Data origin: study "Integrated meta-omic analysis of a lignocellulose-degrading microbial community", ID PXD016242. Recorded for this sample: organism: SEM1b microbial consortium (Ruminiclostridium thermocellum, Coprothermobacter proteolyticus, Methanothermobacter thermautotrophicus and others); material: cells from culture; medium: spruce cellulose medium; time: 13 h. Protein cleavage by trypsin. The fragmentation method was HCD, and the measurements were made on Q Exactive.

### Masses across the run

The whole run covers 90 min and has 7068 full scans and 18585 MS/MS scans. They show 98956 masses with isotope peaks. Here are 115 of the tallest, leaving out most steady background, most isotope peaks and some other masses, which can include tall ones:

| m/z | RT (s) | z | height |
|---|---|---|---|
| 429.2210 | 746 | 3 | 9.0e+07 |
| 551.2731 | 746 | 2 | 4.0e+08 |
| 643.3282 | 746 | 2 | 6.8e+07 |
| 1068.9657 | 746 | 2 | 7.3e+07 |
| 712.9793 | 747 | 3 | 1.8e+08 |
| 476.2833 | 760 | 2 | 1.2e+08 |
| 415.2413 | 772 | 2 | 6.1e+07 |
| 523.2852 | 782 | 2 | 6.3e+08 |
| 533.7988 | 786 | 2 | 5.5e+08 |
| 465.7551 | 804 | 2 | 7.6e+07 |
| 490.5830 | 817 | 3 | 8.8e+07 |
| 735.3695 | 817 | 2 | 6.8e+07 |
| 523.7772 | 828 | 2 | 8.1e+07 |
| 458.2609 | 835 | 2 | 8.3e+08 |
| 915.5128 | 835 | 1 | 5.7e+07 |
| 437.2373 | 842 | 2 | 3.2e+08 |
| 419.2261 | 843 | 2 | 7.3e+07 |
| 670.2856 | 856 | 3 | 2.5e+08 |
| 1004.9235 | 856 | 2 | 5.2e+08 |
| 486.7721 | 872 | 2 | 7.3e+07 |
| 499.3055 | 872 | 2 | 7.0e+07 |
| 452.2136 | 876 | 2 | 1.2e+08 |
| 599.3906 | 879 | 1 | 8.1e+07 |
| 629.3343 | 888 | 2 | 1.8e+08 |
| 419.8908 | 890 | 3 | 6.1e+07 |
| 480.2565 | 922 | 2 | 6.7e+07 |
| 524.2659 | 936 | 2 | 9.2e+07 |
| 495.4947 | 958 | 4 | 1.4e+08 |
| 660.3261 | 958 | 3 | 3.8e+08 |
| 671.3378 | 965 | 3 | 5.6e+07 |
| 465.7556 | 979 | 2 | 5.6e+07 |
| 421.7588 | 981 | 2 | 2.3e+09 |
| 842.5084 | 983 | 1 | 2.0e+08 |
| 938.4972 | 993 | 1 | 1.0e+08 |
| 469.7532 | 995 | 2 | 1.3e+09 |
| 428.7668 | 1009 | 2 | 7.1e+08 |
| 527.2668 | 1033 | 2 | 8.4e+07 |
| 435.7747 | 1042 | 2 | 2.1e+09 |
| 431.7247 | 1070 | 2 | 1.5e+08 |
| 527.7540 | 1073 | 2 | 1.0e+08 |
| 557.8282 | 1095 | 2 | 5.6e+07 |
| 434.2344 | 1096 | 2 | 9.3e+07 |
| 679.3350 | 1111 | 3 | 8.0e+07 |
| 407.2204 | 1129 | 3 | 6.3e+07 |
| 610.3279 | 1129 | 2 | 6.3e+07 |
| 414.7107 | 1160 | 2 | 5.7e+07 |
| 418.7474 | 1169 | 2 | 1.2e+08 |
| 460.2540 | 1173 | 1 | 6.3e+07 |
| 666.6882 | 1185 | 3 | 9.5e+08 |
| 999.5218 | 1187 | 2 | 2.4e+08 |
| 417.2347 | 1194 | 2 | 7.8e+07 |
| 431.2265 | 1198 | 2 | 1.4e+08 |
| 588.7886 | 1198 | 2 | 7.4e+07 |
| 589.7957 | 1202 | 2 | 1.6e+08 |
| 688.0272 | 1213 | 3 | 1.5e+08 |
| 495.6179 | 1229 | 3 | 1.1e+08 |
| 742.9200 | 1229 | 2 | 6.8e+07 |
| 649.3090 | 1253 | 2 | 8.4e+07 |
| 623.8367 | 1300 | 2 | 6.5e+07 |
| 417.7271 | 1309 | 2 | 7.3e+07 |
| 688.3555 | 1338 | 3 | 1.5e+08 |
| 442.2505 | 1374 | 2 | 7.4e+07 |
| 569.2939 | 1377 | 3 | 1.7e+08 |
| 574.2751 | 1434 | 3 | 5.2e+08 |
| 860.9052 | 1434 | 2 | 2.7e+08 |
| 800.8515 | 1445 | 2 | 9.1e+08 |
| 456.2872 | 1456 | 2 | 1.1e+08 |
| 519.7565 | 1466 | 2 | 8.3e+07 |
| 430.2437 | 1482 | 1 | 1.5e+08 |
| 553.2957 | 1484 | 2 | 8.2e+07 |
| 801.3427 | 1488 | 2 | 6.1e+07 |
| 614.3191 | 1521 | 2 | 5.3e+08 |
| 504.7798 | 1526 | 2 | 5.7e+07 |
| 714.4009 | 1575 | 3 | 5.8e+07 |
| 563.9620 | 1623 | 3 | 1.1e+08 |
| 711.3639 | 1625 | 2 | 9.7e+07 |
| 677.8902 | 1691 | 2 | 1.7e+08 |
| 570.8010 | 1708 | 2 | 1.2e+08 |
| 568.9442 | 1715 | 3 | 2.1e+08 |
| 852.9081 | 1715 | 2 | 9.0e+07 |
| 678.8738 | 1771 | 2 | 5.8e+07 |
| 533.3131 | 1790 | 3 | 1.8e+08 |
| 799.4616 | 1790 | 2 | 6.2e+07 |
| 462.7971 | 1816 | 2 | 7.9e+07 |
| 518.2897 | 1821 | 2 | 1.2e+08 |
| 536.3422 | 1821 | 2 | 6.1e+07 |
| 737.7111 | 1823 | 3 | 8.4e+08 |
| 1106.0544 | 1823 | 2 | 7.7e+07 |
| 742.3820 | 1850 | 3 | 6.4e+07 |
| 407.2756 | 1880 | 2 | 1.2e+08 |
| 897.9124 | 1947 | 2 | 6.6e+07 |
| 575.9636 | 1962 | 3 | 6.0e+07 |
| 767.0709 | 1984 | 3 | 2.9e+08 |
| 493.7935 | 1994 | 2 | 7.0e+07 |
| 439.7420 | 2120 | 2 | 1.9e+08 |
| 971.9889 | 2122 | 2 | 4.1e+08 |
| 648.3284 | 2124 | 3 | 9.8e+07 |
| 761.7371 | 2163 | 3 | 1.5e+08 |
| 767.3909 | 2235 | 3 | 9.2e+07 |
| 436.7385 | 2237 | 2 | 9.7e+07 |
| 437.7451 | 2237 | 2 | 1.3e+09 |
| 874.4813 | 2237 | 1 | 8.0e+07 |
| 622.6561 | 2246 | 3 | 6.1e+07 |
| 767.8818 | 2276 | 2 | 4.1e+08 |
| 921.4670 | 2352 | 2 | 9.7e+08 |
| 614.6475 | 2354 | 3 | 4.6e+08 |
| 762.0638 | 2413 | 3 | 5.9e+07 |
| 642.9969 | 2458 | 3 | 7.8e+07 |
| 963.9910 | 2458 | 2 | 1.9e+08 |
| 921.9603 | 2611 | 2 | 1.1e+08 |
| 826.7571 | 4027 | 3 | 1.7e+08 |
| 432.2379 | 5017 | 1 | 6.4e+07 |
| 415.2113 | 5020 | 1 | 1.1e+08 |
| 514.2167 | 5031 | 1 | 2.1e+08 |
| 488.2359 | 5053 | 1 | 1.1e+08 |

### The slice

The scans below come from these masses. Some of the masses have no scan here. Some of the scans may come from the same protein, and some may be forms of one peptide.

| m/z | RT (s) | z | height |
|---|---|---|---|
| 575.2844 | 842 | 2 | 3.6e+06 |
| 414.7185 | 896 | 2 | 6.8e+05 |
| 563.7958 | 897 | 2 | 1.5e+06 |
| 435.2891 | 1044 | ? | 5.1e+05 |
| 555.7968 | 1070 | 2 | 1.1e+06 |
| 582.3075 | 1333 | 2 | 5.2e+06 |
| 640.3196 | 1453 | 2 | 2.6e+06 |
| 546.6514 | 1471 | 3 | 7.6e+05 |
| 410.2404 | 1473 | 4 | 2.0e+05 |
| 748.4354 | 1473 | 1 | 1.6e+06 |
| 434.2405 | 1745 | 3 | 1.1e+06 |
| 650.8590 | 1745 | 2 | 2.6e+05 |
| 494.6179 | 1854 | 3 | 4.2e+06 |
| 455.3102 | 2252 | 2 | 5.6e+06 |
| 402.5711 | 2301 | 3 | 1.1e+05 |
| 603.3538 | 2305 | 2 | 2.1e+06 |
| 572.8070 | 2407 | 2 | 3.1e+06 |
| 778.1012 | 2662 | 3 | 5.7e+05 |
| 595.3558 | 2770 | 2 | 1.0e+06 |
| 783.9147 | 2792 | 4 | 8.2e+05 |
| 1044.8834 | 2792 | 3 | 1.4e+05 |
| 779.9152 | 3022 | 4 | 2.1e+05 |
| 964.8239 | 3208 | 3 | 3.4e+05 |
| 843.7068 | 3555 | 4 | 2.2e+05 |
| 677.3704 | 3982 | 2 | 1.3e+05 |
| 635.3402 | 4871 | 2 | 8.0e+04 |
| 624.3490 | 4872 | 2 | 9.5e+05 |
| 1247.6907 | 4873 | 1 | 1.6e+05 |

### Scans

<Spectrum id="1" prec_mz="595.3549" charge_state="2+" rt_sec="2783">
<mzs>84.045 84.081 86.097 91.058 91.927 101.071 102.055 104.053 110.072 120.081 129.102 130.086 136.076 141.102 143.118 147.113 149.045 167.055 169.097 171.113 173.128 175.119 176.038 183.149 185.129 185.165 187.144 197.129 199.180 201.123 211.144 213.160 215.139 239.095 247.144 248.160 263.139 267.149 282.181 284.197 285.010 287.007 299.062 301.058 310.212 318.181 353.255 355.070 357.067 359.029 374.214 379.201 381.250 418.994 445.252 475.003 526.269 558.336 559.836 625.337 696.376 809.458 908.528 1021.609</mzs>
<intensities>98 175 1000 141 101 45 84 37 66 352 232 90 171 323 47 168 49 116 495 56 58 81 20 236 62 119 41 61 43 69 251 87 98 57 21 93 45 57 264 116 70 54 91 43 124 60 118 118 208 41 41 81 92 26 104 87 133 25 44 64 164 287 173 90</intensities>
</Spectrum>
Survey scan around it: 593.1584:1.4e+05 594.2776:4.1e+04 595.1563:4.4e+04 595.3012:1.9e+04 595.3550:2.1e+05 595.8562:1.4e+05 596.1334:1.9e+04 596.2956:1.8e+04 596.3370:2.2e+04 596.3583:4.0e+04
Candidates: {"APLVIAVFMTK": "firm, 99%"}
Fragment ions: [(86.10, "imm L/I"), (169.10, "b2"), (120.08, "imm F"), (141.10, "a2"), (809.46, "y7"), (282.18, "b3"), (211.14, "int(PL)"), (183.15, "int(PL-28)"), (129.10, "y1-18"), (84.08, "imm K-17"), (908.53, "y8"), (147.11, "y1"), (696.38, "y6"), (526.27, "y4"), (310.21, "int(PLV)"), (185.17, "int(LV-28)"), (353.26, "a4"), (284.20, "int(VIA)"), (248.16, "y2"), (381.25, "b4"), (130.09, "y1-17"), (1021.61, "y9"), (213.16, "int(LV)"), (379.20, "y3"), (625.34, "y5"), (185.13, "int(IA)"), (318.18, "int(AVF)"), (171.11, "int(AV)"), (143.12, "int(AV-28)"), (559.84, "y10(2+)"), (104.05, "imm M"), (247.14, "int(VF)")]

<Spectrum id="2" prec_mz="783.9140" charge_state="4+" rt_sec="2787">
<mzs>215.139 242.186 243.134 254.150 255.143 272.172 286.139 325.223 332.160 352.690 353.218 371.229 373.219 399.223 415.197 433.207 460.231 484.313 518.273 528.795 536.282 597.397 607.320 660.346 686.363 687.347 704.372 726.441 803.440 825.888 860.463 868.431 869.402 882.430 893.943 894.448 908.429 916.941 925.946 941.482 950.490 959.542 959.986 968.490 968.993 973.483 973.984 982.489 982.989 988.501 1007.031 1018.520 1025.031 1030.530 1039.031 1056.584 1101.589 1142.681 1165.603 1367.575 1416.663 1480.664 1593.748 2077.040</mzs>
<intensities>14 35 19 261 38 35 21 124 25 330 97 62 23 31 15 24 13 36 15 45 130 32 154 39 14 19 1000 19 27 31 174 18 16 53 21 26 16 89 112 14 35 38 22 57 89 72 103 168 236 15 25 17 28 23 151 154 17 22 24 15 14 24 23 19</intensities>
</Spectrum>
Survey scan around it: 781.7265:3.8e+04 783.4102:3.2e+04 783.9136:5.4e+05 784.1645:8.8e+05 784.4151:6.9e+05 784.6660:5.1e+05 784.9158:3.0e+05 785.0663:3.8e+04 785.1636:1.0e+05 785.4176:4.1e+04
Candidates: {"IKEILEM(ox)DEDDRFISLIPVGVPAYTPR": "firm, 99%"}
Fragment ions: [(704.37, "y6"), (352.69, "y6(2+)"), (254.15, "int(PVG)"), (982.99, "b16(2+) isotope"), (860.46, "y8"), (982.49, "b16(2+)"), (607.32, "y5"), (1056.58, "y10"), (1039.03, "b17(2+)"), (536.28, "y4"), (925.95, "b15(2+)"), (973.98, "b16-18(2+) isotope"), (353.22, "b3-18"), (916.94, "b15-18(2+)"), (973.48, "b16-18(2+)"), (371.23, "b3"), (882.43, "b14(2+)"), (528.80, "y10(2+)"), (255.14, "y2-17"), (484.31, "b4"), (272.17, "y2"), (242.19, "b2"), (597.40, "b5"), (825.89, "b13(2+)"), (803.44, "y7"), (332.16, "int(PAY)"), (433.21, "int(PAYT)"), (1165.60, "b20(2+)"), (373.22, "y3"), (243.13, "int(EI)"), (726.44, "b6"), (687.35, "y6-17"), (2077.04, "b17"), (988.50, "b8"), (518.27, "y4-18"), (686.36, "y6-18"), (215.14, "int(EI-28)")]

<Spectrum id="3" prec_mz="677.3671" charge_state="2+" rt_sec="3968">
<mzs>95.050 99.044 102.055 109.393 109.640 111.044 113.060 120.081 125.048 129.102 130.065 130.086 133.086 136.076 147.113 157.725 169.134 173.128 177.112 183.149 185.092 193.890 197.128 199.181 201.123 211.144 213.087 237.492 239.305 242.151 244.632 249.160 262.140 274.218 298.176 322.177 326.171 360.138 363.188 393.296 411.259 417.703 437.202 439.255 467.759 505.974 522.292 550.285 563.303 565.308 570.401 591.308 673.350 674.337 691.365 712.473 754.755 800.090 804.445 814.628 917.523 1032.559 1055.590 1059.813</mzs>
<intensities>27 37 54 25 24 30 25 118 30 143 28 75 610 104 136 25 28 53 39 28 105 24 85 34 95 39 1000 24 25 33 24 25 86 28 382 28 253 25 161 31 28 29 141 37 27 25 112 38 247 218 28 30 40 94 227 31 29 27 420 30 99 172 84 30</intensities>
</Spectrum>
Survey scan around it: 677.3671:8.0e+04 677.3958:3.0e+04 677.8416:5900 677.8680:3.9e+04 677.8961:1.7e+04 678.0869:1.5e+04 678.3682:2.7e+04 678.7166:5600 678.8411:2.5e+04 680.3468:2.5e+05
Candidates: {"(pyro)-QLPDIIQSLTDK": "firm, 99%"}
Fragment ions: [(804.45, "y7"), (326.17, "int(LPD)"), (563.30, "y5"), (691.37, "y6"), (565.31, "y10(2+)"), (1032.56, "y9"), (363.19, "y3"), (129.10, "y1-18"), (437.20, "b4"), (147.11, "y1"), (522.29, "a5"), (917.52, "y8"), (674.34, "y6-17"), (262.14, "y2"), (197.13, "a2"), (130.09, "y1-17"), (673.35, "y6-18"), (550.29, "b5"), (439.26, "int(LPDI)"), (322.18, "b3")]

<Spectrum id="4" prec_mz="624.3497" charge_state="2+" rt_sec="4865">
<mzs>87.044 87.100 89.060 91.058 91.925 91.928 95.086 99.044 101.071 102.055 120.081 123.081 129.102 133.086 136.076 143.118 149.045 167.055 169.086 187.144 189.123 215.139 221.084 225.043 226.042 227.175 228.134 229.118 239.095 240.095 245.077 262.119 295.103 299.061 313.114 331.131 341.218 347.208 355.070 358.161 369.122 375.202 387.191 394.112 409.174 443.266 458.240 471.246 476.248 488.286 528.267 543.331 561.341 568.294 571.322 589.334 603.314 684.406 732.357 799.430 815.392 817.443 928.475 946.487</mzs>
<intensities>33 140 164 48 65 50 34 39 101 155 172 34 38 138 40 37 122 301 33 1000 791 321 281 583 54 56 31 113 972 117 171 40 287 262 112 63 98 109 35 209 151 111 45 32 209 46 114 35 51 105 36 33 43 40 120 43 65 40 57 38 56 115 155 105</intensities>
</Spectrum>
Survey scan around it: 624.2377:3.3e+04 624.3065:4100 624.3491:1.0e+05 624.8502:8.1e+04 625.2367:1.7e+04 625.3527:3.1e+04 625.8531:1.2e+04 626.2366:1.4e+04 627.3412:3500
Candidates: {"TIFGGILDEILG": "good, 95%"}
Fragment ions: [(187.14, "a2"), (189.12, "y2"), (215.14, "b2"), (358.16, "int(LDE)"), (120.08, "imm F"), (928.48, "b9-18"), (102.06, "imm E"), (571.32, "b6-18"), (817.44, "b8"), (458.24, "b5-18"), (375.20, "int(IFGG)"), (946.49, "b9"), (341.22, "int(GGIL)"), (476.25, "b5"), (561.34, "a6"), (589.33, "b6"), (684.41, "b7-18"), (262.12, "int(FGG)"), (799.43, "b8-18"), (528.27, "y5-18"), (471.25, "int(ILDE)"), (228.13, "int(GGI)")]

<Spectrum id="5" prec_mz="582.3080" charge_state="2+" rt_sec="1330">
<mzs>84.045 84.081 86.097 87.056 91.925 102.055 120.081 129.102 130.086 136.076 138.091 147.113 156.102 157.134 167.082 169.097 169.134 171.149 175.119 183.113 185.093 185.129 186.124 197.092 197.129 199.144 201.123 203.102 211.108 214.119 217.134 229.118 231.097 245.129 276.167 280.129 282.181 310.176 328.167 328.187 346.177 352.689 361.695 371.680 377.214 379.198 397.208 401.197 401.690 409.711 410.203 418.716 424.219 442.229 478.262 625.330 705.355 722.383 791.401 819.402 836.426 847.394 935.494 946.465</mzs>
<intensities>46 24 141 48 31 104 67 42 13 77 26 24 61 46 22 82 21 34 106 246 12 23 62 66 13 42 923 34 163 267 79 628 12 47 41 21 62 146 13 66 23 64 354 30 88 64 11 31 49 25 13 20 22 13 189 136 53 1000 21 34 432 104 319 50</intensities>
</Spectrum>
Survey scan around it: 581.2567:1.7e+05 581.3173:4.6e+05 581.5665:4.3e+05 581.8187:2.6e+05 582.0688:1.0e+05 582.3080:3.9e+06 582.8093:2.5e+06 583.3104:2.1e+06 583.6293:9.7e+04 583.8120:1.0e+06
Candidates: {"EVVNPFTTTR": "firm, 99%"}
Fragment ions: [(722.38, "y6"), (201.12, "a2"), (229.12, "b2"), (836.43, "y7"), (361.70, "y6(2+)"), (935.49, "y8"), (214.12, "int(VN)"), (478.26, "y4"), (211.11, "b2-18"), (310.18, "b3-18"), (625.33, "y5"), (175.12, "y1"), (102.06, "a1"), (377.21, "y3"), (217.13, "int(PF-28)"), (120.08, "imm F"), (328.19, "b3"), (352.69, "y6-18(2+)"), (186.12, "int(VN-28)"), (705.36, "y6-17"), (87.06, "imm N"), (245.13, "int(PF)"), (84.05, "imm E-18"), (199.14, "int(VV)"), (276.17, "y2"), (203.10, "int(TT)"), (171.15, "int(VV-28)"), (819.40, "y7-17"), (409.71, "y7-18(2+)"), (346.18, "int(PFT)"), (424.22, "b4-18"), (418.72, "y7(2+)"), (328.17, "int(PFT-18)"), (442.23, "b4"), (410.20, "y7-17(2+)"), (185.09, "int(TT-18)")]

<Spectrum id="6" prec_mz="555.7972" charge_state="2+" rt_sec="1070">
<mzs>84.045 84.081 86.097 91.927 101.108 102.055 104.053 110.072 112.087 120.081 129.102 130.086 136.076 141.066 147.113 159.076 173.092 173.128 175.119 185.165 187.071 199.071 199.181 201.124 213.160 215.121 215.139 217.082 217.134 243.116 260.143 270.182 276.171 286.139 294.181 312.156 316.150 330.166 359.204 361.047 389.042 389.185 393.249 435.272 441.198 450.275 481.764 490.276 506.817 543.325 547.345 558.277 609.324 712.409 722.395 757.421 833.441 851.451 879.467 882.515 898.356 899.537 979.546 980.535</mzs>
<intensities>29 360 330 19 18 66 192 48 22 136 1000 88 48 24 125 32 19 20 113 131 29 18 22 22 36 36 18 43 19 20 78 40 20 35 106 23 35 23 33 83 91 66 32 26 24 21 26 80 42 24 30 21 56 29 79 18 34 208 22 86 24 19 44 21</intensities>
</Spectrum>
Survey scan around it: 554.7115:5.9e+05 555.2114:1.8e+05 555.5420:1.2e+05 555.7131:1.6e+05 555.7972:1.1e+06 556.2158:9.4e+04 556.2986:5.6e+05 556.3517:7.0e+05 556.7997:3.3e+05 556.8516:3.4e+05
Candidates: {"MKELSEVFK": "firm, 99%"}
Fragment ions: [(129.10, "y1-18"), (84.08, "imm K-17"), (86.10, "imm L/I"), (851.45, "y7"), (104.05, "imm M"), (120.08, "imm F"), (147.11, "y1"), (294.18, "y2"), (130.09, "y1-17"), (490.28, "y8(2+)"), (260.14, "b2"), (389.19, "b3"), (102.06, "imm E"), (609.32, "y5"), (979.55, "y8"), (316.15, "int(SEV)"), (833.44, "y7-18"), (393.25, "y3"), (84.05, "imm E-18"), (481.76, "y8-17(2+)"), (312.16, "int(ELS-18)"), (330.17, "int(ELS)"), (276.17, "y2-18"), (243.12, "b2-17"), (101.11, "imm K")]

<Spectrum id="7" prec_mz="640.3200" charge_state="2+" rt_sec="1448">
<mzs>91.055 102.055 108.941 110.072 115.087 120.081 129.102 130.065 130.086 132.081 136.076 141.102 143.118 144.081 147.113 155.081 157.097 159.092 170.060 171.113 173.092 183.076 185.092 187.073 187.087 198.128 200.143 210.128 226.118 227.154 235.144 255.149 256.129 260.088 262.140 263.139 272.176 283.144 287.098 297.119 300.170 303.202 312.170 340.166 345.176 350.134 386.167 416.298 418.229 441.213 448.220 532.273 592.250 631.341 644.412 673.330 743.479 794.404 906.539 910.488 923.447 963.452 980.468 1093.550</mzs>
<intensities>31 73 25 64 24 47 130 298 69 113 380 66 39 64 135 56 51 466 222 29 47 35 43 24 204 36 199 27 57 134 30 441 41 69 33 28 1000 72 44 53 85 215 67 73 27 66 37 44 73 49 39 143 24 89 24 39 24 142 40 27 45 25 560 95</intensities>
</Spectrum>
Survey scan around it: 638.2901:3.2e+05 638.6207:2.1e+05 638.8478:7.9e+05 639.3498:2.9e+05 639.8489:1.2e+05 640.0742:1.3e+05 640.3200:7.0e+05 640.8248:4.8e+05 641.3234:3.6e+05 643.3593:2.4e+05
Candidates: {"WIGEYVNDGVK": "firm, 99%"}
Fragment ions: [(272.18, "a2"), (980.47, "y9"), (159.09, "imm W"), (136.08, "imm Y"), (303.20, "y3"), (532.27, "y5"), (794.40, "y7"), (147.11, "y1"), (129.10, "y1-18"), (1093.55, "y10"), (631.34, "y6"), (300.17, "b2"), (418.23, "y4"), (102.06, "imm E"), (130.09, "y1-17"), (350.13, "int(GEY)"), (157.10, "int(GV)"), (923.45, "y8"), (287.10, "int(NDG)"), (143.12, "int(IG-28)"), (386.17, "int(VNDG)"), (235.14, "int(YV-28)"), (171.11, "int(IG)"), (263.14, "int(YV)"), (187.07, "int(GE)")]

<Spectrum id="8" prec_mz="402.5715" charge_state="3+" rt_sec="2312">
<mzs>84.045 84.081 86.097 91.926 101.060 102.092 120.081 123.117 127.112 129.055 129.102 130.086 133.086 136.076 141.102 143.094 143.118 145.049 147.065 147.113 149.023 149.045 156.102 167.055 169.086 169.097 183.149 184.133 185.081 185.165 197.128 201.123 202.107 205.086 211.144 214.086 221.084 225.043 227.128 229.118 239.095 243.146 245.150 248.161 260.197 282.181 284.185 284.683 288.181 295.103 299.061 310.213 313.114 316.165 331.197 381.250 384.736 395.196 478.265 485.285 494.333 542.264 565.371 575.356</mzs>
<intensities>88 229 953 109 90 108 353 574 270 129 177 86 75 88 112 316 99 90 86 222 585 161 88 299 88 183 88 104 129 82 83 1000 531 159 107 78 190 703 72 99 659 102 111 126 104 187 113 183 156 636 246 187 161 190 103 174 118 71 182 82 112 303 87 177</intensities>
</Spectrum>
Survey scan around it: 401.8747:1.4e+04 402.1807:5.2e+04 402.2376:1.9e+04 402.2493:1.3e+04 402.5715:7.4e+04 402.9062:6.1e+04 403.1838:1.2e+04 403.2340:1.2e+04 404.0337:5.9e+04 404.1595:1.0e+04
Compared with scan 1, this peptide measures about 16.00 Da heavier. The peaks in common include scan 1's b2, b3, b4, y1 and y2. Moved by the same mass: that scan's y3 to 395.20, y4 to 542.26.
Candidates: {"APLVIAVFM(ox)TK": "firm, 99%"}
Fragment ions: [(86.10, "imm L/I"), (120.08, "imm F"), (542.26, "y4"), (84.08, "imm K-17"), (147.11, "y1"), (310.21, "int(PLV)"), (282.18, "b3"), (169.10, "b2"), (478.27, "y4-64"), (129.10, "y1-18"), (381.25, "b4"), (248.16, "y2"), (494.33, "b5"), (141.10, "a2"), (331.20, "y3-64"), (565.37, "b6"), (130.09, "y1-17"), (395.20, "y3")]

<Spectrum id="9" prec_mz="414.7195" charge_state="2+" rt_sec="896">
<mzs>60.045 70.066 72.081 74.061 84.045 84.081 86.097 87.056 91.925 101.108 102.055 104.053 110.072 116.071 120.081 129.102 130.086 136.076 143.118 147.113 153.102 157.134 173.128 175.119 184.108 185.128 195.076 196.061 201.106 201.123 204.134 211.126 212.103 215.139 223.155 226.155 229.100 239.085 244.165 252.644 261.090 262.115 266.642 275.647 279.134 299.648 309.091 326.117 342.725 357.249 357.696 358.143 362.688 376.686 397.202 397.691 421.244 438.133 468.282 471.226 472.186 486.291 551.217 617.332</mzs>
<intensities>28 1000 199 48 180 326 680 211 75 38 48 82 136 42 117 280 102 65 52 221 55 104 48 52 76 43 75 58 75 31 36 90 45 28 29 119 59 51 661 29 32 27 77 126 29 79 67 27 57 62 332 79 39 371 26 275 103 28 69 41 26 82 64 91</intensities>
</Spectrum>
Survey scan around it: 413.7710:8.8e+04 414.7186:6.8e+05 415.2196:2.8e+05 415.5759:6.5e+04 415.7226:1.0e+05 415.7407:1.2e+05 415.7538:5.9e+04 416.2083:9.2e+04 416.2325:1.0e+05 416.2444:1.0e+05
Candidates: unidentified

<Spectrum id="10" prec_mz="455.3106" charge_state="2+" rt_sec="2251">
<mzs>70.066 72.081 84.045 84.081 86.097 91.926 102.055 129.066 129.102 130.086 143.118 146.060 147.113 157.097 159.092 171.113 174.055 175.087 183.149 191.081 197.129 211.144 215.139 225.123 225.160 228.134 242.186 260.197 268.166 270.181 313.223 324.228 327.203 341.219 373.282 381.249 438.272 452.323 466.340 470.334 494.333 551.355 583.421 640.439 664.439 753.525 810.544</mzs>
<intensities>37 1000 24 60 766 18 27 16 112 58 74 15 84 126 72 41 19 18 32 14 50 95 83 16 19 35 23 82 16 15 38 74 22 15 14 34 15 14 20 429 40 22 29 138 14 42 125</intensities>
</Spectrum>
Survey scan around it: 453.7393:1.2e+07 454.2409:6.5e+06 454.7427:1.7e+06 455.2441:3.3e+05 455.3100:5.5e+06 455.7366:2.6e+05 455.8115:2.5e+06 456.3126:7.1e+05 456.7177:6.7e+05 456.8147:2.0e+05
Candidates: {"VGLGIPLLK": "firm, 99%"}
Fragment ions: [(72.08, "imm V"), (86.10, "imm L/I"), (470.33, "y4"), (640.44, "y6"), (157.10, "b2"), (810.54, "y8"), (129.10, "a2"), (211.14, "int(IP)"), (147.11, "y1"), (260.20, "y2"), (143.12, "int(GL-28)"), (324.23, "int(IPL)"), (84.08, "imm K-17"), (130.09, "y1-17"), (753.53, "y7"), (171.11, "int(GL)"), (70.07, "imm P"), (228.13, "int(GLG)"), (381.25, "int(LGIP)"), (183.15, "int(IP-28)"), (583.42, "y5"), (242.19, "a3"), (327.20, "b4"), (268.17, "int(GIP)"), (270.18, "b3"), (341.22, "int(GLGI)"), (452.32, "y4-18"), (373.28, "y3")]

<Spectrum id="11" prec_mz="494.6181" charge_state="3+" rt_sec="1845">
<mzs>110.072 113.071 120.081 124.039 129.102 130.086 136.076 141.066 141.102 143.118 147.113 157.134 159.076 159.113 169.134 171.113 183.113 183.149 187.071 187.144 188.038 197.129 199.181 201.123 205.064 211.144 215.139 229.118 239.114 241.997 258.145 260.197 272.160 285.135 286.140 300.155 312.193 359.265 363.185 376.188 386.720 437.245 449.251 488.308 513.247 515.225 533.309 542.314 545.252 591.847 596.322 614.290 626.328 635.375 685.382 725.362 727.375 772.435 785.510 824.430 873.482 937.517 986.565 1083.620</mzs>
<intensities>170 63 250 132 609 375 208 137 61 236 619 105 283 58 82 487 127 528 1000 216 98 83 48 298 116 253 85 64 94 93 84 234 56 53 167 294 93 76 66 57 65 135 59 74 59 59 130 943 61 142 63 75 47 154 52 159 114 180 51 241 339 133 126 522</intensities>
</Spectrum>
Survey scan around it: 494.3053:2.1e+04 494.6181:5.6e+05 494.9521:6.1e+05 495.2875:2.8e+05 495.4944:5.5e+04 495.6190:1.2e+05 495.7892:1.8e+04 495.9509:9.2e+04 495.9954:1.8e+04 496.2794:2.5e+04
Candidates: {"IGEVPLTHFEVLK": "firm, 99%"}
Fragment ions: [(187.07, "int(GE)"), (542.31, "y9(2+)"), (147.11, "y1"), (129.10, "y1-18"), (183.15, "int(PL-28)"), (1083.62, "y9"), (171.11, "b2"), (130.09, "y1-17"), (873.48, "y7"), (201.12, "int(EV-28)"), (300.16, "b3"), (159.08, "int(GE-28)"), (211.14, "int(PL)"), (120.08, "imm F"), (143.12, "a2"), (260.20, "y2"), (187.14, "int(LT-28)"), (772.44, "y6"), (110.07, "imm H"), (286.14, "int(GEV)"), (725.36, "int(PLTHFE)"), (635.38, "y5"), (591.85, "y10(2+)"), (437.25, "y7(2+)"), (533.31, "y9-18(2+)"), (986.57, "y8"), (239.11, "int(TH)"), (312.19, "int(PLT)"), (215.14, "int(LT)"), (197.13, "int(VP)"), (169.13, "int(VP-28)"), (359.27, "y3"), (488.31, "y4"), (386.72, "y6(2+)"), (229.12, "int(EV)"), (596.32, "int(PLTHF)"), (515.23, "int(THFE)"), (513.25, "int(HFEV)"), (449.25, "int(PLTH)"), (376.19, "int(FEV)"), (272.16, "a3"), (285.14, "int(HF)")]

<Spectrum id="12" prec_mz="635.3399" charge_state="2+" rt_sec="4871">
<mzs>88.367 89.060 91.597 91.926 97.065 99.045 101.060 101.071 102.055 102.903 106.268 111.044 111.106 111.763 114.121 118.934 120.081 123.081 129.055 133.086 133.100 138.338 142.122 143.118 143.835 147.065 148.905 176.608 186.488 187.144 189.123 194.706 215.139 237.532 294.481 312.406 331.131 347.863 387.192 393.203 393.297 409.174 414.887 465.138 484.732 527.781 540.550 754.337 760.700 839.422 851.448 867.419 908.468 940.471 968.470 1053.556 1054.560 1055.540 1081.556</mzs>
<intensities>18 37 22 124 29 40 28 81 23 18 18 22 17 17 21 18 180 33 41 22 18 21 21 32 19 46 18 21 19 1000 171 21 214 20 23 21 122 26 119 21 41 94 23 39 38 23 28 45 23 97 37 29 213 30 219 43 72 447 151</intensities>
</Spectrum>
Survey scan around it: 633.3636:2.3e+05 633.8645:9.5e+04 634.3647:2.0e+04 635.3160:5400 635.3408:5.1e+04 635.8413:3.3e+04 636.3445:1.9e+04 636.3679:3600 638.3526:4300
Against scan 4, the neutral mass is about 21.98 Da heavier. Recurring here: scan 4's b2 and y2. Moved by the same mass: scan 4's b8 to 839.42, b9 to 968.47.
Candidates: {"TIFGGILDEILG with a sodium ion in place of a proton (+21.982 Da) (unlocalised)": "good, 90%"}
Fragment ions: [(187.14, "a2"), (1055.54, "y10"), (968.47, "b9"), (215.14, "b2"), (908.47, "y9"), (120.08, "imm F"), (189.12, "y2"), (1081.56, "b10"), (839.42, "b8"), (1053.56, "a10"), (851.45, "y8"), (940.47, "a9"), (102.06, "imm E")]

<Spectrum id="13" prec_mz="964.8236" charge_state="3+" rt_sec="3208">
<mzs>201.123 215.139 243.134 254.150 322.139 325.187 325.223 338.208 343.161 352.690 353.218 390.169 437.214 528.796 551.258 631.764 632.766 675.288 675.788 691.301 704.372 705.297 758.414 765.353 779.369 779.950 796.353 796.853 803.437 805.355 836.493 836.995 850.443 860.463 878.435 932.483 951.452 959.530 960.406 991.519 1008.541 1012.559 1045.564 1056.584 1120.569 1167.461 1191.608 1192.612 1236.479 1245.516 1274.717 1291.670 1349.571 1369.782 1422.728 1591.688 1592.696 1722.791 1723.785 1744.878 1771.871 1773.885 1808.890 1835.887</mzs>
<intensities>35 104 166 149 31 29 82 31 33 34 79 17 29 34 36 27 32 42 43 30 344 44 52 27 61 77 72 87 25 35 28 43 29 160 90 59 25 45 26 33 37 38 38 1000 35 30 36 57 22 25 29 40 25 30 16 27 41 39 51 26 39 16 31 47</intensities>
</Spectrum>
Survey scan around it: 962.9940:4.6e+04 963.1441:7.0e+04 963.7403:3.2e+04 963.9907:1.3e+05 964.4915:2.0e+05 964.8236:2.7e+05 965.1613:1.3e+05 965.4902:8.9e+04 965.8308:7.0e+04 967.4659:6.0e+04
Candidates: {"EILEM(ox)DEDDRFISLIPVGVPAYTPR selected as M+1": "firm, 99%"}
Fragment ions: [(1056.58, "y10"), (704.37, "y6"), (243.13, "b2"), (860.46, "y8"), (254.15, "int(PVG)"), (215.14, "a2"), (796.85, "b13-18(2+) isotope"), (353.22, "int(PVGV)"), (796.35, "b13-18(2+)"), (1723.79, "b14 isotope"), (1835.89, "b15"), (959.53, "y9"), (705.30, "b11(2+)"), (1592.70, "b13-18 isotope"), (1771.87, "b15-64"), (1722.79, "b14"), (1008.54, "y18(2+)"), (201.12, "int(IS)"), (805.36, "b13(2+)"), (352.69, "y6(2+)"), (528.80, "y10(2+)"), (338.21, "b3-18"), (1369.78, "y13"), (325.19, "int(GVPA)"), (1591.69, "b13-18"), (631.76, "b10(2+)"), (803.44, "y7"), (390.17, "int(LEM(ox))")]

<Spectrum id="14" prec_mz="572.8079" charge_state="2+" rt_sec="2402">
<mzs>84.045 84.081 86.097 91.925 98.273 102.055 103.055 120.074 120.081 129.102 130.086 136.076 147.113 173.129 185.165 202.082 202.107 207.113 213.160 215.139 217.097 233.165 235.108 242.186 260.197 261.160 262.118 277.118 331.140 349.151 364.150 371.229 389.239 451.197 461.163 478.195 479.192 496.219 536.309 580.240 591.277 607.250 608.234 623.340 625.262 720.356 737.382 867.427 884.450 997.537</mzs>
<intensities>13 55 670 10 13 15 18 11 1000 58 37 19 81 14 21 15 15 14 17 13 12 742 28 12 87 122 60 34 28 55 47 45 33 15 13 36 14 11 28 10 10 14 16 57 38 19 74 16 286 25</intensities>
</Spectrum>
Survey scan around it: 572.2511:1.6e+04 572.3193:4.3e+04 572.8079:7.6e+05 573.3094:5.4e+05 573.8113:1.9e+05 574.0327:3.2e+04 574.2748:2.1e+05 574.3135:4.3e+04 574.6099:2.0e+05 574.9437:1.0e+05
Candidates: {"FIFNSFEIK": "firm, 99%"}
Fragment ions: [(120.08, "imm F"), (233.17, "a2"), (86.10, "imm L/I"), (884.45, "y7"), (261.16, "b2"), (260.20, "y2"), (147.11, "y1"), (737.38, "y6"), (262.12, "int(FN)"), (129.10, "y1-18"), (623.34, "y5"), (349.15, "int(FNS)"), (84.08, "imm K-17"), (364.15, "int(SFE)"), (371.23, "y3-18"), (130.09, "y1-17"), (478.20, "int(NSFE)"), (277.12, "int(FE)"), (389.24, "y3"), (536.31, "y4"), (235.11, "int(SF)"), (331.14, "int(FNS-18)"), (997.54, "y8"), (720.36, "y6-17"), (867.43, "y7-17"), (202.08, "int(NS)"), (102.06, "imm E"), (207.11, "int(SF-28)"), (84.05, "imm E-18"), (242.19, "y2-18"), (217.10, "int(SF-18)"), (496.22, "int(FNSF)")]

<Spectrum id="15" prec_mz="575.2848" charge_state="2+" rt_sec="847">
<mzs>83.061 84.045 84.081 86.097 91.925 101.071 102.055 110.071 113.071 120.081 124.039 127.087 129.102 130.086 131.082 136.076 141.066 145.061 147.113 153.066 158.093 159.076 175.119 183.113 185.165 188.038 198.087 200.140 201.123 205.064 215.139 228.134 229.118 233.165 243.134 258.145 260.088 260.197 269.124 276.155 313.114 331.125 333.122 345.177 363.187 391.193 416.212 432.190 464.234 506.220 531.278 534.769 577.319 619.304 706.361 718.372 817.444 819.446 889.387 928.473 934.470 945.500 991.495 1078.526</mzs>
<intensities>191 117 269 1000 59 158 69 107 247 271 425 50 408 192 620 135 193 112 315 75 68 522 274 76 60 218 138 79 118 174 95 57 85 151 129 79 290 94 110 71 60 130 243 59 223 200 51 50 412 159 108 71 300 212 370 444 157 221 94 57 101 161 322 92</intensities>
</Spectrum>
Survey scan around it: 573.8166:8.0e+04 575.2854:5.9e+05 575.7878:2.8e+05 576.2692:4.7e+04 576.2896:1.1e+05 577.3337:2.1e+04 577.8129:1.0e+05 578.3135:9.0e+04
Candidates: {"ASGDLEITSEK": "firm, 99%"}
Fragment ions: [(86.10, "imm L/I"), (131.08, "a2"), (159.08, "b2"), (464.23, "y4"), (129.10, "y1-18"), (706.36, "y6"), (991.50, "y9"), (147.11, "y1"), (577.32, "y5"), (260.09, "int(SGD)"), (84.08, "imm K-17"), (363.19, "y3"), (819.45, "y7"), (141.07, "b2-18"), (130.09, "y1-17"), (198.09, "b3-18"), (331.13, "b4"), (243.13, "int(LE)"), (201.12, "int(DL-28)"), (84.05, "imm E-18"), (145.06, "int(SG)"), (934.47, "y8"), (215.14, "int(IT)"), (1078.53, "y10"), (229.12, "int(DL)"), (258.15, "y2-18"), (276.16, "y2"), (102.06, "imm E"), (313.11, "b4-18"), (345.18, "y3-18")]

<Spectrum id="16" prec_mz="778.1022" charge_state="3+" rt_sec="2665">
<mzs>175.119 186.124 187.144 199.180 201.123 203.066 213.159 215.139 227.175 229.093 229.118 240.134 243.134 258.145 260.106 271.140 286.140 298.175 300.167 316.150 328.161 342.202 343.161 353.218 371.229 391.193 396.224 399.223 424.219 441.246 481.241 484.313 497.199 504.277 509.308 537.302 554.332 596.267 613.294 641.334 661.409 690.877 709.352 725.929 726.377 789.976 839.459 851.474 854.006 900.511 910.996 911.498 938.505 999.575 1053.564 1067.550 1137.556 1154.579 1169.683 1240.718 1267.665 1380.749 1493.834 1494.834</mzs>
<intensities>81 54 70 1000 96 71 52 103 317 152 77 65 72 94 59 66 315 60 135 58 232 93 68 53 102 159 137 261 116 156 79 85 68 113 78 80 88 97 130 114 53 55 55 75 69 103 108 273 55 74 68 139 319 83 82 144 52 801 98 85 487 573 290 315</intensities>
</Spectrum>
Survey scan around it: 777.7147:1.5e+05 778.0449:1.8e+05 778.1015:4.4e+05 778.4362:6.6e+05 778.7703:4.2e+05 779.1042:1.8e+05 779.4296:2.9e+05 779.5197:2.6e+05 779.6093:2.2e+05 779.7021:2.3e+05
Candidates: {"IIDGIGGNVILISESPIHLSER": "firm, 99%"}
Fragment ions: [(199.18, "a2"), (1154.58, "y10"), (1380.75, "y12"), (1267.67, "y11"), (938.51, "y8"), (227.18, "b2"), (286.14, "int(IDG)"), (1494.83, "y13 isotope"), (1493.83, "y13"), (851.47, "y7"), (399.22, "b4"), (328.16, "int(GGNV)"), (391.19, "y3"), (229.09, "int(GGN)"), (1067.55, "y9"), (911.50, "y17(2+) isotope"), (641.33, "y5"), (504.28, "y4"), (839.46, "b9"), (371.23, "a4"), (201.12, "int(IS)"), (342.20, "b3"), (1053.56, "y20(2+)"), (175.12, "y1"), (229.12, "int(ID)"), (343.16, "int(DGIG)"), (911.00, "y17(2+)"), (271.14, "int(GNV)"), (298.18, "int(SPI)"), (690.88, "y12(2+)"), (213.16, "int(VI)"), (1137.56, "y10-17")]

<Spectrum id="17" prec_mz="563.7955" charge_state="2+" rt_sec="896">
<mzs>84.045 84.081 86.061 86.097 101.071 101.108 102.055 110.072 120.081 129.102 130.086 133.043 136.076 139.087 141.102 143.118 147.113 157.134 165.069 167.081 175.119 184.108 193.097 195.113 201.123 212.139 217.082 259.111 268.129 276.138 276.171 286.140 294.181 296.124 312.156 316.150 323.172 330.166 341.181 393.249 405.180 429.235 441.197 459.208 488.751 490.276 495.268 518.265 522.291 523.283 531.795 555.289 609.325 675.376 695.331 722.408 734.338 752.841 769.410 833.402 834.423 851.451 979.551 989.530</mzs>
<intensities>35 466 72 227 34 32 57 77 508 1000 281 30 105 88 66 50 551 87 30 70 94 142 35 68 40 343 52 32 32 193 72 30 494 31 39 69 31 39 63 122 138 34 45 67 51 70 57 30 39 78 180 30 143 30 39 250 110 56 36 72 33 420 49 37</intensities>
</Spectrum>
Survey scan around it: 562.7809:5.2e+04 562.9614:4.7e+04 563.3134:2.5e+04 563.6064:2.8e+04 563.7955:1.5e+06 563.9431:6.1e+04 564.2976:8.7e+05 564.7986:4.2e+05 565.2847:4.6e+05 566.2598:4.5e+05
Compared with scan 6, this peptide measures about 16.00 Da heavier. The peaks in common include scan 6's y1, y2, y3, y5, y7, y8 and y8(2+). Shifted by that mass: that scan's b2 to 276.14, b3 to 405.18.
Candidates: {"M(ox)KELSEVFK": "firm, 99%"}
Fragment ions: [(129.10, "y1-18"), (147.11, "y1"), (120.08, "imm F"), (294.18, "y2"), (84.08, "imm K-17"), (851.45, "y7"), (212.14, "b2-64"), (130.09, "y1-17"), (722.41, "y6"), (86.10, "imm L/I"), (276.14, "b2"), (531.80, "precursor-64(2+)"), (609.33, "y5"), (405.18, "b3"), (393.25, "y3"), (734.34, "b6"), (833.40, "b7"), (276.17, "y2-18"), (490.28, "y8(2+)"), (316.15, "int(SEV)"), (459.21, "int(ELSE)"), (341.18, "b3-64"), (102.06, "imm E"), (217.08, "int(SE)"), (979.55, "y8"), (201.12, "int(LS)"), (312.16, "int(ELS-18)"), (522.29, "y4"), (330.17, "int(ELS)"), (769.41, "b7-64"), (84.05, "imm E-18"), (429.24, "int(LSEV)"), (834.42, "y7-17"), (101.11, "imm K"), (259.11, "b2-17"), (518.27, "b4")]

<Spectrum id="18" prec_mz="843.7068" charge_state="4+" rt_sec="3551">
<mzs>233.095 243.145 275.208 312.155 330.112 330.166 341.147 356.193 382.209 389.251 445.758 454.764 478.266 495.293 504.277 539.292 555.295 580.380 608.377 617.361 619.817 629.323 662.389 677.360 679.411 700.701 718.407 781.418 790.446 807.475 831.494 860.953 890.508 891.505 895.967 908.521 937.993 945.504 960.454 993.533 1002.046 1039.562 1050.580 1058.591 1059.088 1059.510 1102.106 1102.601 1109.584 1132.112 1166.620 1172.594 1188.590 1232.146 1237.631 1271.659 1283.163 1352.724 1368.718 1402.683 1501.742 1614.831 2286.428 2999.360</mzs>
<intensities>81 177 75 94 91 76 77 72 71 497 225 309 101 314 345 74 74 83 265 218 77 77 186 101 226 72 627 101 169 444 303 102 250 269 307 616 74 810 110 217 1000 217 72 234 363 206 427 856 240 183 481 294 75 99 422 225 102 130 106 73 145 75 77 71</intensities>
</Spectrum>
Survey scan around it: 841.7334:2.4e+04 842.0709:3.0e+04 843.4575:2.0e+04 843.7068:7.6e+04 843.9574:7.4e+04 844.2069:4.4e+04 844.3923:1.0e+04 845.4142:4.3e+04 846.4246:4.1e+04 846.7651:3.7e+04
Candidates: {"LPLGNLAQTMESLIVARPDIEYDLTLDNKK selected as M+1": "good, 90%", "PLLGNLAQTMESLIVARPDIEYDLTLDNKK selected as M+1": "speculative, 10%"}
These differ by one swap of neighbours.
Fragment ions (first sequence): [(1002.05, "y17(2+)"), (1102.60, "y19(2+) isotope"), (945.50, "y16(2+)"), (718.41, "y6"), (908.52, "b9"), (389.25, "y3"), (1166.62, "y20(2+)"), (807.48, "b8"), (1102.11, "y19(2+)"), (1237.63, "b12-18"), (1059.09, "y18(2+) isotope"), (504.28, "y4"), (495.29, "b5"), (895.97, "y15(2+)"), (831.49, "y7"), (891.51, "b9-18 isotope"), (608.38, "b6"), (890.51, "b9-18"), (1109.58, "y9"), (1058.59, "y18(2+)"), (679.41, "b7"), (617.36, "y5"), (1039.56, "b10"), (993.53, "y17-17(2+)"), (662.39, "b7-17"), (243.15, "int(NK)"), (790.45, "b8-17"), (1368.72, "b13"), (478.27, "b5-17"), (1232.15, "y21(2+)"), (312.16, "int(ESL-18)"), (580.38, "a6"), (233.10, "int(TM)"), (619.82, "y10(2+)"), (330.17, "int(ESL)"), (275.21, "y2"), (555.30, "y9(2+)"), (356.19, "int(GNLA)"), (382.21, "int(PLGN)")]

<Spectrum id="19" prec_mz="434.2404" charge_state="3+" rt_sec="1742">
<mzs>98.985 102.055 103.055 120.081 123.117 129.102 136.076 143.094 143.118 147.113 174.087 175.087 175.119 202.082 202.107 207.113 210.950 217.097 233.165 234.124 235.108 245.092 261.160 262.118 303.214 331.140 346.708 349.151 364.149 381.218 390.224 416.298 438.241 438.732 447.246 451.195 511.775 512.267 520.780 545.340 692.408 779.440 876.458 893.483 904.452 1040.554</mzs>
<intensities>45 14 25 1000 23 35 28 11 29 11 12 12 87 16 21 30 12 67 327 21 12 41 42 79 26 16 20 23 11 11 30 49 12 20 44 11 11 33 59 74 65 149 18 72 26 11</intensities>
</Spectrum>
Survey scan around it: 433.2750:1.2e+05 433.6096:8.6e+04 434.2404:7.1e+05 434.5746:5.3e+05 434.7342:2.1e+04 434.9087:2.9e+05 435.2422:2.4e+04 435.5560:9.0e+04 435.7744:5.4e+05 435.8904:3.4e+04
Against scan 14, this peptide measures about 156.10 Da heavier. Shared peaks include that scan's b2. Moved by the same mass: that scan's y1 to 303.21 (y2 here), y2 to 416.30 (y3 here), y3 to 545.34 (y4 here), y4 to 692.41 (y5 here), y5 to 779.44 (y6 here).
Candidates: {"FIFNSFEIKR": "firm, 99%"}
Fragment ions: [(120.08, "imm F"), (233.17, "a2"), (779.44, "y6"), (175.12, "y1"), (262.12, "int(FN)"), (545.34, "y4"), (893.48, "y7"), (217.10, "int(SF-18)"), (692.41, "y5"), (520.78, "y8(2+)"), (416.30, "y3"), (447.25, "y7(2+)"), (261.16, "b2"), (512.27, "y8-17(2+)"), (207.11, "int(SF-28)"), (390.22, "y6(2+)"), (303.21, "y2"), (349.15, "int(FNS)"), (234.12, "int(FN-28)"), (346.71, "y5(2+)"), (438.73, "y7-17(2+)"), (876.46, "y7-17"), (202.08, "int(NS)"), (331.14, "int(FNS-18)"), (102.06, "imm E"), (174.09, "int(NS-28)"), (438.24, "y7-18(2+)"), (235.11, "int(SF)"), (364.15, "int(SFE)"), (381.22, "y6-18(2+)"), (511.78, "y8-18(2+)"), (1040.55, "y8")]

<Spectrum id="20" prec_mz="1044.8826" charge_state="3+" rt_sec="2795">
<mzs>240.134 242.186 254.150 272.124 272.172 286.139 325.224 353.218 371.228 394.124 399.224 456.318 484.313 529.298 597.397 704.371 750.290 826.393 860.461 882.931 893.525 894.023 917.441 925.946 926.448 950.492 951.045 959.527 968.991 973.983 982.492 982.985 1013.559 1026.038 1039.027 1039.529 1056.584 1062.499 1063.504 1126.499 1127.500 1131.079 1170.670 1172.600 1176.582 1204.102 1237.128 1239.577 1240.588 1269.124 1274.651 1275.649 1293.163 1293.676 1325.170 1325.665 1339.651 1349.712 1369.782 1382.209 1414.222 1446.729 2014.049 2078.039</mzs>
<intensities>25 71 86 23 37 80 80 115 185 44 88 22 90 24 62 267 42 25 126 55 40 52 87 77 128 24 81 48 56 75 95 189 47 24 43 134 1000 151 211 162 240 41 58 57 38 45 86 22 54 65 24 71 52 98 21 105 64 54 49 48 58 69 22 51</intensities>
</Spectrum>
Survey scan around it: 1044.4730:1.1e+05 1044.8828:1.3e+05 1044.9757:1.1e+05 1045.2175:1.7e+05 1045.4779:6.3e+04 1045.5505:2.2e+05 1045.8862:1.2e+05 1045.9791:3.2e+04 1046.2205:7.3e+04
The same neutral mass as scan 2, in a different charge state and at about the same time. The peaks in common include that scan's b5, b15(2+), b16(2+), b17(2+), y2, y6, y8 and y10.
Candidates: {"IKEILEM(ox)DEDDRFISLIPVGVPAYTPR": "firm, 99%"}
Fragment ions: [(1056.58, "y10"), (704.37, "y6"), (982.99, "b16(2+) isotope"), (371.23, "b3"), (926.45, "b15(2+) isotope"), (860.46, "y8"), (353.22, "b3-18"), (1293.68, "y23-64(2+) isotope"), (982.49, "b16(2+)"), (484.31, "b4"), (917.44, "b15-17(2+)"), (254.15, "int(PVG)"), (951.05, "y17(2+)"), (925.95, "b15(2+)"), (973.98, "b16-17(2+)"), (242.19, "b2"), (597.40, "b5"), (894.02, "y16(2+) isotope"), (1293.16, "y23-64(2+)"), (1369.78, "y13"), (959.53, "y9"), (1204.10, "y21(2+)"), (1039.03, "b17(2+)"), (893.53, "y16(2+)"), (272.17, "y2"), (456.32, "a4"), (1325.17, "y23(2+)")]

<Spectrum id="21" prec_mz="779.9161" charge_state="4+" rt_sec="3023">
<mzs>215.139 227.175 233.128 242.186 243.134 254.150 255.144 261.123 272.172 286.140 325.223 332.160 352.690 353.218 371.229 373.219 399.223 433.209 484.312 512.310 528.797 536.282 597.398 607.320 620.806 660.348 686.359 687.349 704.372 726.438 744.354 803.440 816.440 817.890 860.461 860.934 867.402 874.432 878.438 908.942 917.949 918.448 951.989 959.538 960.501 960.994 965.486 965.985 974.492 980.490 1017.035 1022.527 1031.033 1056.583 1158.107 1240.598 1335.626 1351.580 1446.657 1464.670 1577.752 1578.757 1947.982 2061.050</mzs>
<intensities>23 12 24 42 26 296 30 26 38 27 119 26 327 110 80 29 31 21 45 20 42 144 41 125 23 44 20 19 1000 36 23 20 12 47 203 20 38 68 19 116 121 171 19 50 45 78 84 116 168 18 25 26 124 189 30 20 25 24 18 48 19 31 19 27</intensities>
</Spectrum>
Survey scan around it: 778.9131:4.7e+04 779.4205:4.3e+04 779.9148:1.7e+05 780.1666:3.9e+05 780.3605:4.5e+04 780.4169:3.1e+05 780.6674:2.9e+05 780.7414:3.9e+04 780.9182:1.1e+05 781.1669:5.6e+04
Compared with scan 20, the neutral mass is about 15.99 Da lighter. The peaks in common include scan 20's b3, b4, b5, y2, y6, y8, y9 and y10. Moved by the same mass, divided by the ion's charge: scan 20's b15(2+) to 917.95, b16(2+) to 974.49, b17(2+) to 1031.03.
Candidates: {"IKEILEMDEDDRFISLIPVGVPAYTPR": "firm, 99%"}
Fragment ions: [(704.37, "y6"), (352.69, "y6(2+)"), (254.15, "int(PVG)"), (860.46, "y8"), (1056.58, "y10"), (918.45, "b15(2+) isotope"), (974.49, "b16(2+)"), (536.28, "y4"), (607.32, "y5"), (1031.03, "b17(2+)"), (917.95, "b15(2+)"), (965.99, "b16-17(2+)"), (908.94, "b15-18(2+)"), (353.22, "b3-18"), (965.49, "b16-18(2+)"), (371.23, "b3"), (874.43, "b14(2+)"), (959.54, "y9"), (817.89, "b13(2+)"), (484.31, "b4"), (242.19, "b2"), (528.80, "y10(2+)"), (597.40, "b5"), (272.17, "y2"), (726.44, "b6"), (255.14, "y2-17"), (373.22, "y3"), (2061.05, "b17"), (243.13, "int(EI)"), (1022.53, "b17-17(2+)"), (332.16, "int(PAY)"), (744.35, "b12(2+)"), (215.14, "int(EI-28)"), (433.21, "int(PAYT)"), (803.44, "y7"), (686.36, "y6-18"), (1947.98, "b16"), (687.35, "y6-17"), (227.18, "int(IL)")]

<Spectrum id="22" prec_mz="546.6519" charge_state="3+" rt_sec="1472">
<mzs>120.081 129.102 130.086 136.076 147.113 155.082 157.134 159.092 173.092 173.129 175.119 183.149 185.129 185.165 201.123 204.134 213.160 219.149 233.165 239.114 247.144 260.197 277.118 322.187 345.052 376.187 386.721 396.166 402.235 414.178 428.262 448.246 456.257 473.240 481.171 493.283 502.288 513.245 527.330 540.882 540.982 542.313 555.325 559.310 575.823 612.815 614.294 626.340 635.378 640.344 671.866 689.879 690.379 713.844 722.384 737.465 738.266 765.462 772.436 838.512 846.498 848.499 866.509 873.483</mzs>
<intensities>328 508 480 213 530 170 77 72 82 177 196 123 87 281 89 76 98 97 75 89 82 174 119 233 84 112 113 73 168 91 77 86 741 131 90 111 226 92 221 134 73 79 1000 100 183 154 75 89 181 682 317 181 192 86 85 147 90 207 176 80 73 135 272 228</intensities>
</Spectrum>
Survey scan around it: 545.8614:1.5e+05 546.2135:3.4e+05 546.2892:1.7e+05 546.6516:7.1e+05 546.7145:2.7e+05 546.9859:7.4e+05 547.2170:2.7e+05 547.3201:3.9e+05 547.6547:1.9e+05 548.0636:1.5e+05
Compared with scan 11, the neutral mass is about 156.10 Da heavier. Shared peaks include scan 11's y1, y2, y5, y6, y6(2+), y7 and y9(2+). Shifted by that mass: scan 11's b3 to 456.26 (b4 here).
Candidates: {"RIGEVPLTHFEVLK": "firm, 99%"}
Fragment ions: [(555.33, "b5"), (456.26, "b4"), (640.34, "b11(2+)"), (147.11, "y1"), (129.10, "y1-18"), (130.09, "y1-17"), (120.08, "imm F"), (185.17, "int(VL-28)"), (866.51, "b8"), (873.48, "y7"), (502.29, "b9(2+)"), (527.33, "a5"), (765.46, "b7"), (690.38, "b12(2+) isotope"), (575.82, "b10(2+)"), (635.38, "y5"), (689.88, "b12(2+)"), (772.44, "y6"), (260.20, "y2"), (737.47, "a7"), (848.50, "b8-18"), (277.12, "int(FE)"), (386.72, "y6(2+)"), (376.19, "int(FEV)"), (493.28, "b9-18(2+)"), (213.16, "int(VL)"), (513.25, "int(HFEV)"), (414.18, "int(HFE)"), (239.11, "int(TH)"), (838.51, "a8"), (542.31, "y9(2+)"), (428.26, "a4"), (396.17, "int(HFE-18)")]

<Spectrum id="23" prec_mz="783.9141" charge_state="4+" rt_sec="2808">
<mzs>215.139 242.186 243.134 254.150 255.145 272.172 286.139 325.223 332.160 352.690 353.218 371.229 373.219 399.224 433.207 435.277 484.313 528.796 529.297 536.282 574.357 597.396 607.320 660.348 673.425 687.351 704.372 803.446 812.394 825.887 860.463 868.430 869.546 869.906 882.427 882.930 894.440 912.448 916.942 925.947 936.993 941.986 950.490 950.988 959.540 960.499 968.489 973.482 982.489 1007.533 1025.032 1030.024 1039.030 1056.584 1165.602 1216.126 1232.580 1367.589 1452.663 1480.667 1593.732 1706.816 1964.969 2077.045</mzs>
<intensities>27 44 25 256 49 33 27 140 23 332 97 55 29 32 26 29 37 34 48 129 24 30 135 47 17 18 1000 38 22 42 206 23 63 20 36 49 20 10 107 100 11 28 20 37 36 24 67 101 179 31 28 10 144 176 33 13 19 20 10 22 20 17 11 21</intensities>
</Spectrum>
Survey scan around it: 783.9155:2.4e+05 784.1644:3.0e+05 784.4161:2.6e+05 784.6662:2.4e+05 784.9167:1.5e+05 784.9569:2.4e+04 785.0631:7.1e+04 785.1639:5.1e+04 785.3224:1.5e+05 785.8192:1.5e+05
Same precursor as scan 2 and at about the same time. The peaks in common include that scan's y4, y5, y6, y6(2+), y7, y8, y10 and y10(2+).
Candidates: {"IKEILEM(ox)DEDDRFISLIPVGVPAYTPR": "firm, 99%"}
Fragment ions: [(704.37, "y6"), (352.69, "y6(2+)"), (254.15, "int(PVG)"), (860.46, "y8"), (982.49, "b16(2+)"), (1056.58, "y10"), (1039.03, "b17(2+)"), (607.32, "y5"), (536.28, "y4"), (916.94, "b15-18(2+)"), (973.48, "b16-18(2+)"), (925.95, "b15(2+)"), (353.22, "b3-18"), (371.23, "b3"), (882.93, "b14(2+) isotope"), (255.15, "y2-17"), (242.19, "b2"), (825.89, "b13(2+)"), (803.45, "y7"), (484.31, "b4"), (959.54, "y9"), (882.43, "b14(2+)"), (528.80, "y10(2+)"), (272.17, "y2"), (1165.60, "b20(2+)"), (597.40, "b5"), (373.22, "y3"), (215.14, "int(EI-28)"), (433.21, "int(PAYT)"), (243.13, "int(EI)"), (332.16, "int(PAY)"), (2077.05, "b17"), (1232.58, "b10"), (687.35, "y6-17"), (1030.02, "b17-18(2+)")]

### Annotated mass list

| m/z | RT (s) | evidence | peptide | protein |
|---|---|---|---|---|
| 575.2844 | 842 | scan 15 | ASGDLEITSEK | histidine kinase (A3DC98) |
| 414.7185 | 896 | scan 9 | unassigned | - |
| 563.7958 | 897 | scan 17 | M(ox)KELSEVFK | Nitroreductase (A3DJV4) |
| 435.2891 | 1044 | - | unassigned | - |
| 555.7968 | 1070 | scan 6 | MKELSEVFK | Nitroreductase (A3DJV4) |
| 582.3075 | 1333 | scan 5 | EVVNPFTTTR | histidine kinase (A3DC98) |
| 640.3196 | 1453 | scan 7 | WIGEYVNDGVK | histidine kinase (A3DC98) |
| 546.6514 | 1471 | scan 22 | RIGEVPLTHFEVLK | histidine kinase (A3DC98) |
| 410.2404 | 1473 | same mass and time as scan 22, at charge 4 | RIGEVPLTHFEVLK | histidine kinase (A3DC98) |
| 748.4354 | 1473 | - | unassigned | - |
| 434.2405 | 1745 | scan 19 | FIFNSFEIKR | histidine kinase (A3DC98) |
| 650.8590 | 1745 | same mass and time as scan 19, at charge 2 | FIFNSFEIKR | histidine kinase (A3DC98) |
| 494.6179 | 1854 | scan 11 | IGEVPLTHFEVLK | histidine kinase (A3DC98) |
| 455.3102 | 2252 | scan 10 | VGLGIPLLK | histidine kinase (A3DC98) |
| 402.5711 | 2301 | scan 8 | APLVIAVFM(ox)TK | Nitroreductase (A3DJV4) |
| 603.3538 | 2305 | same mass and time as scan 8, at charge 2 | APLVIAVFM(ox)TK | Nitroreductase (A3DJV4) |
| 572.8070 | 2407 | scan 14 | FIFNSFEIK | histidine kinase (A3DC98) |
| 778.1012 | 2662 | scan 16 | IIDGIGGNVILISESPIHLSER | Uncharacterized protein (B5Y8Q9) |
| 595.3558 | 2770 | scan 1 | APLVIAVFMTK | Nitroreductase (A3DJV4) |
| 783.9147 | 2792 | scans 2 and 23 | IKEILEM(ox)DEDDRFISLIPVGVPAYTPR | Nitroreductase (A3DJV4) |
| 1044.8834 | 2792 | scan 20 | IKEILEM(ox)DEDDRFISLIPVGVPAYTPR | Nitroreductase (A3DJV4) |
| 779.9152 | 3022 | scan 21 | IKEILEMDEDDRFISLIPVGVPAYTPR | Nitroreductase (A3DJV4) |
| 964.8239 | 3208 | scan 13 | EILEM(ox)DEDDRFISLIPVGVPAYTPR selected as M+1 | Nitroreductase (A3DJV4) |
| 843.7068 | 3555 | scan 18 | LPLGNLAQTMESLIVARPDIEYDLTLDNKK selected as M+1 | histidine kinase (A3DC98) |
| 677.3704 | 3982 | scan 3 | (pyro)-QLPDIIQSLTDK | Uncharacterized protein (B5Y8Q9) |
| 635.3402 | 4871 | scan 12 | TIFGGILDEILG plus a sodium ion in place of a proton (+21.982 Da), site not determined | histidine kinase (A3DC98) |
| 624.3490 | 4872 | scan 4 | TIFGGILDEILG | histidine kinase (A3DC98) |
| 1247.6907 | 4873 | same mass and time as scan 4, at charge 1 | TIFGGILDEILG | histidine kinase (A3DC98) |

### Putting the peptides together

- Scans 1, 2, 6, 8, 13, 17, 20, 21 and 23: 4 peptides of Nitroreductase (Cthe_3037, A3DJV4, Acetivibrio thermocellus). These scans cover residues 97-107, 172-198 and 202-210 of its 212 residues.
- Scans 3 and 16: 2 peptides of Uncharacterized protein (COPRO5265_0817, B5Y8Q9, Coprothermobacter proteolyticus). These scans cover residues 54-65 and 81-102 of its 208 residues.
- Scans 4, 5, 7, 10, 11, 12, 14, 15, 18, 19 and 22: 10 peptides of histidine kinase (Cthe_0339, A3DC98, Acetivibrio thermocellus). These scans cover residues 54-63, 68-76, 82-92, 110-139 and 142-188 of its 188 residues.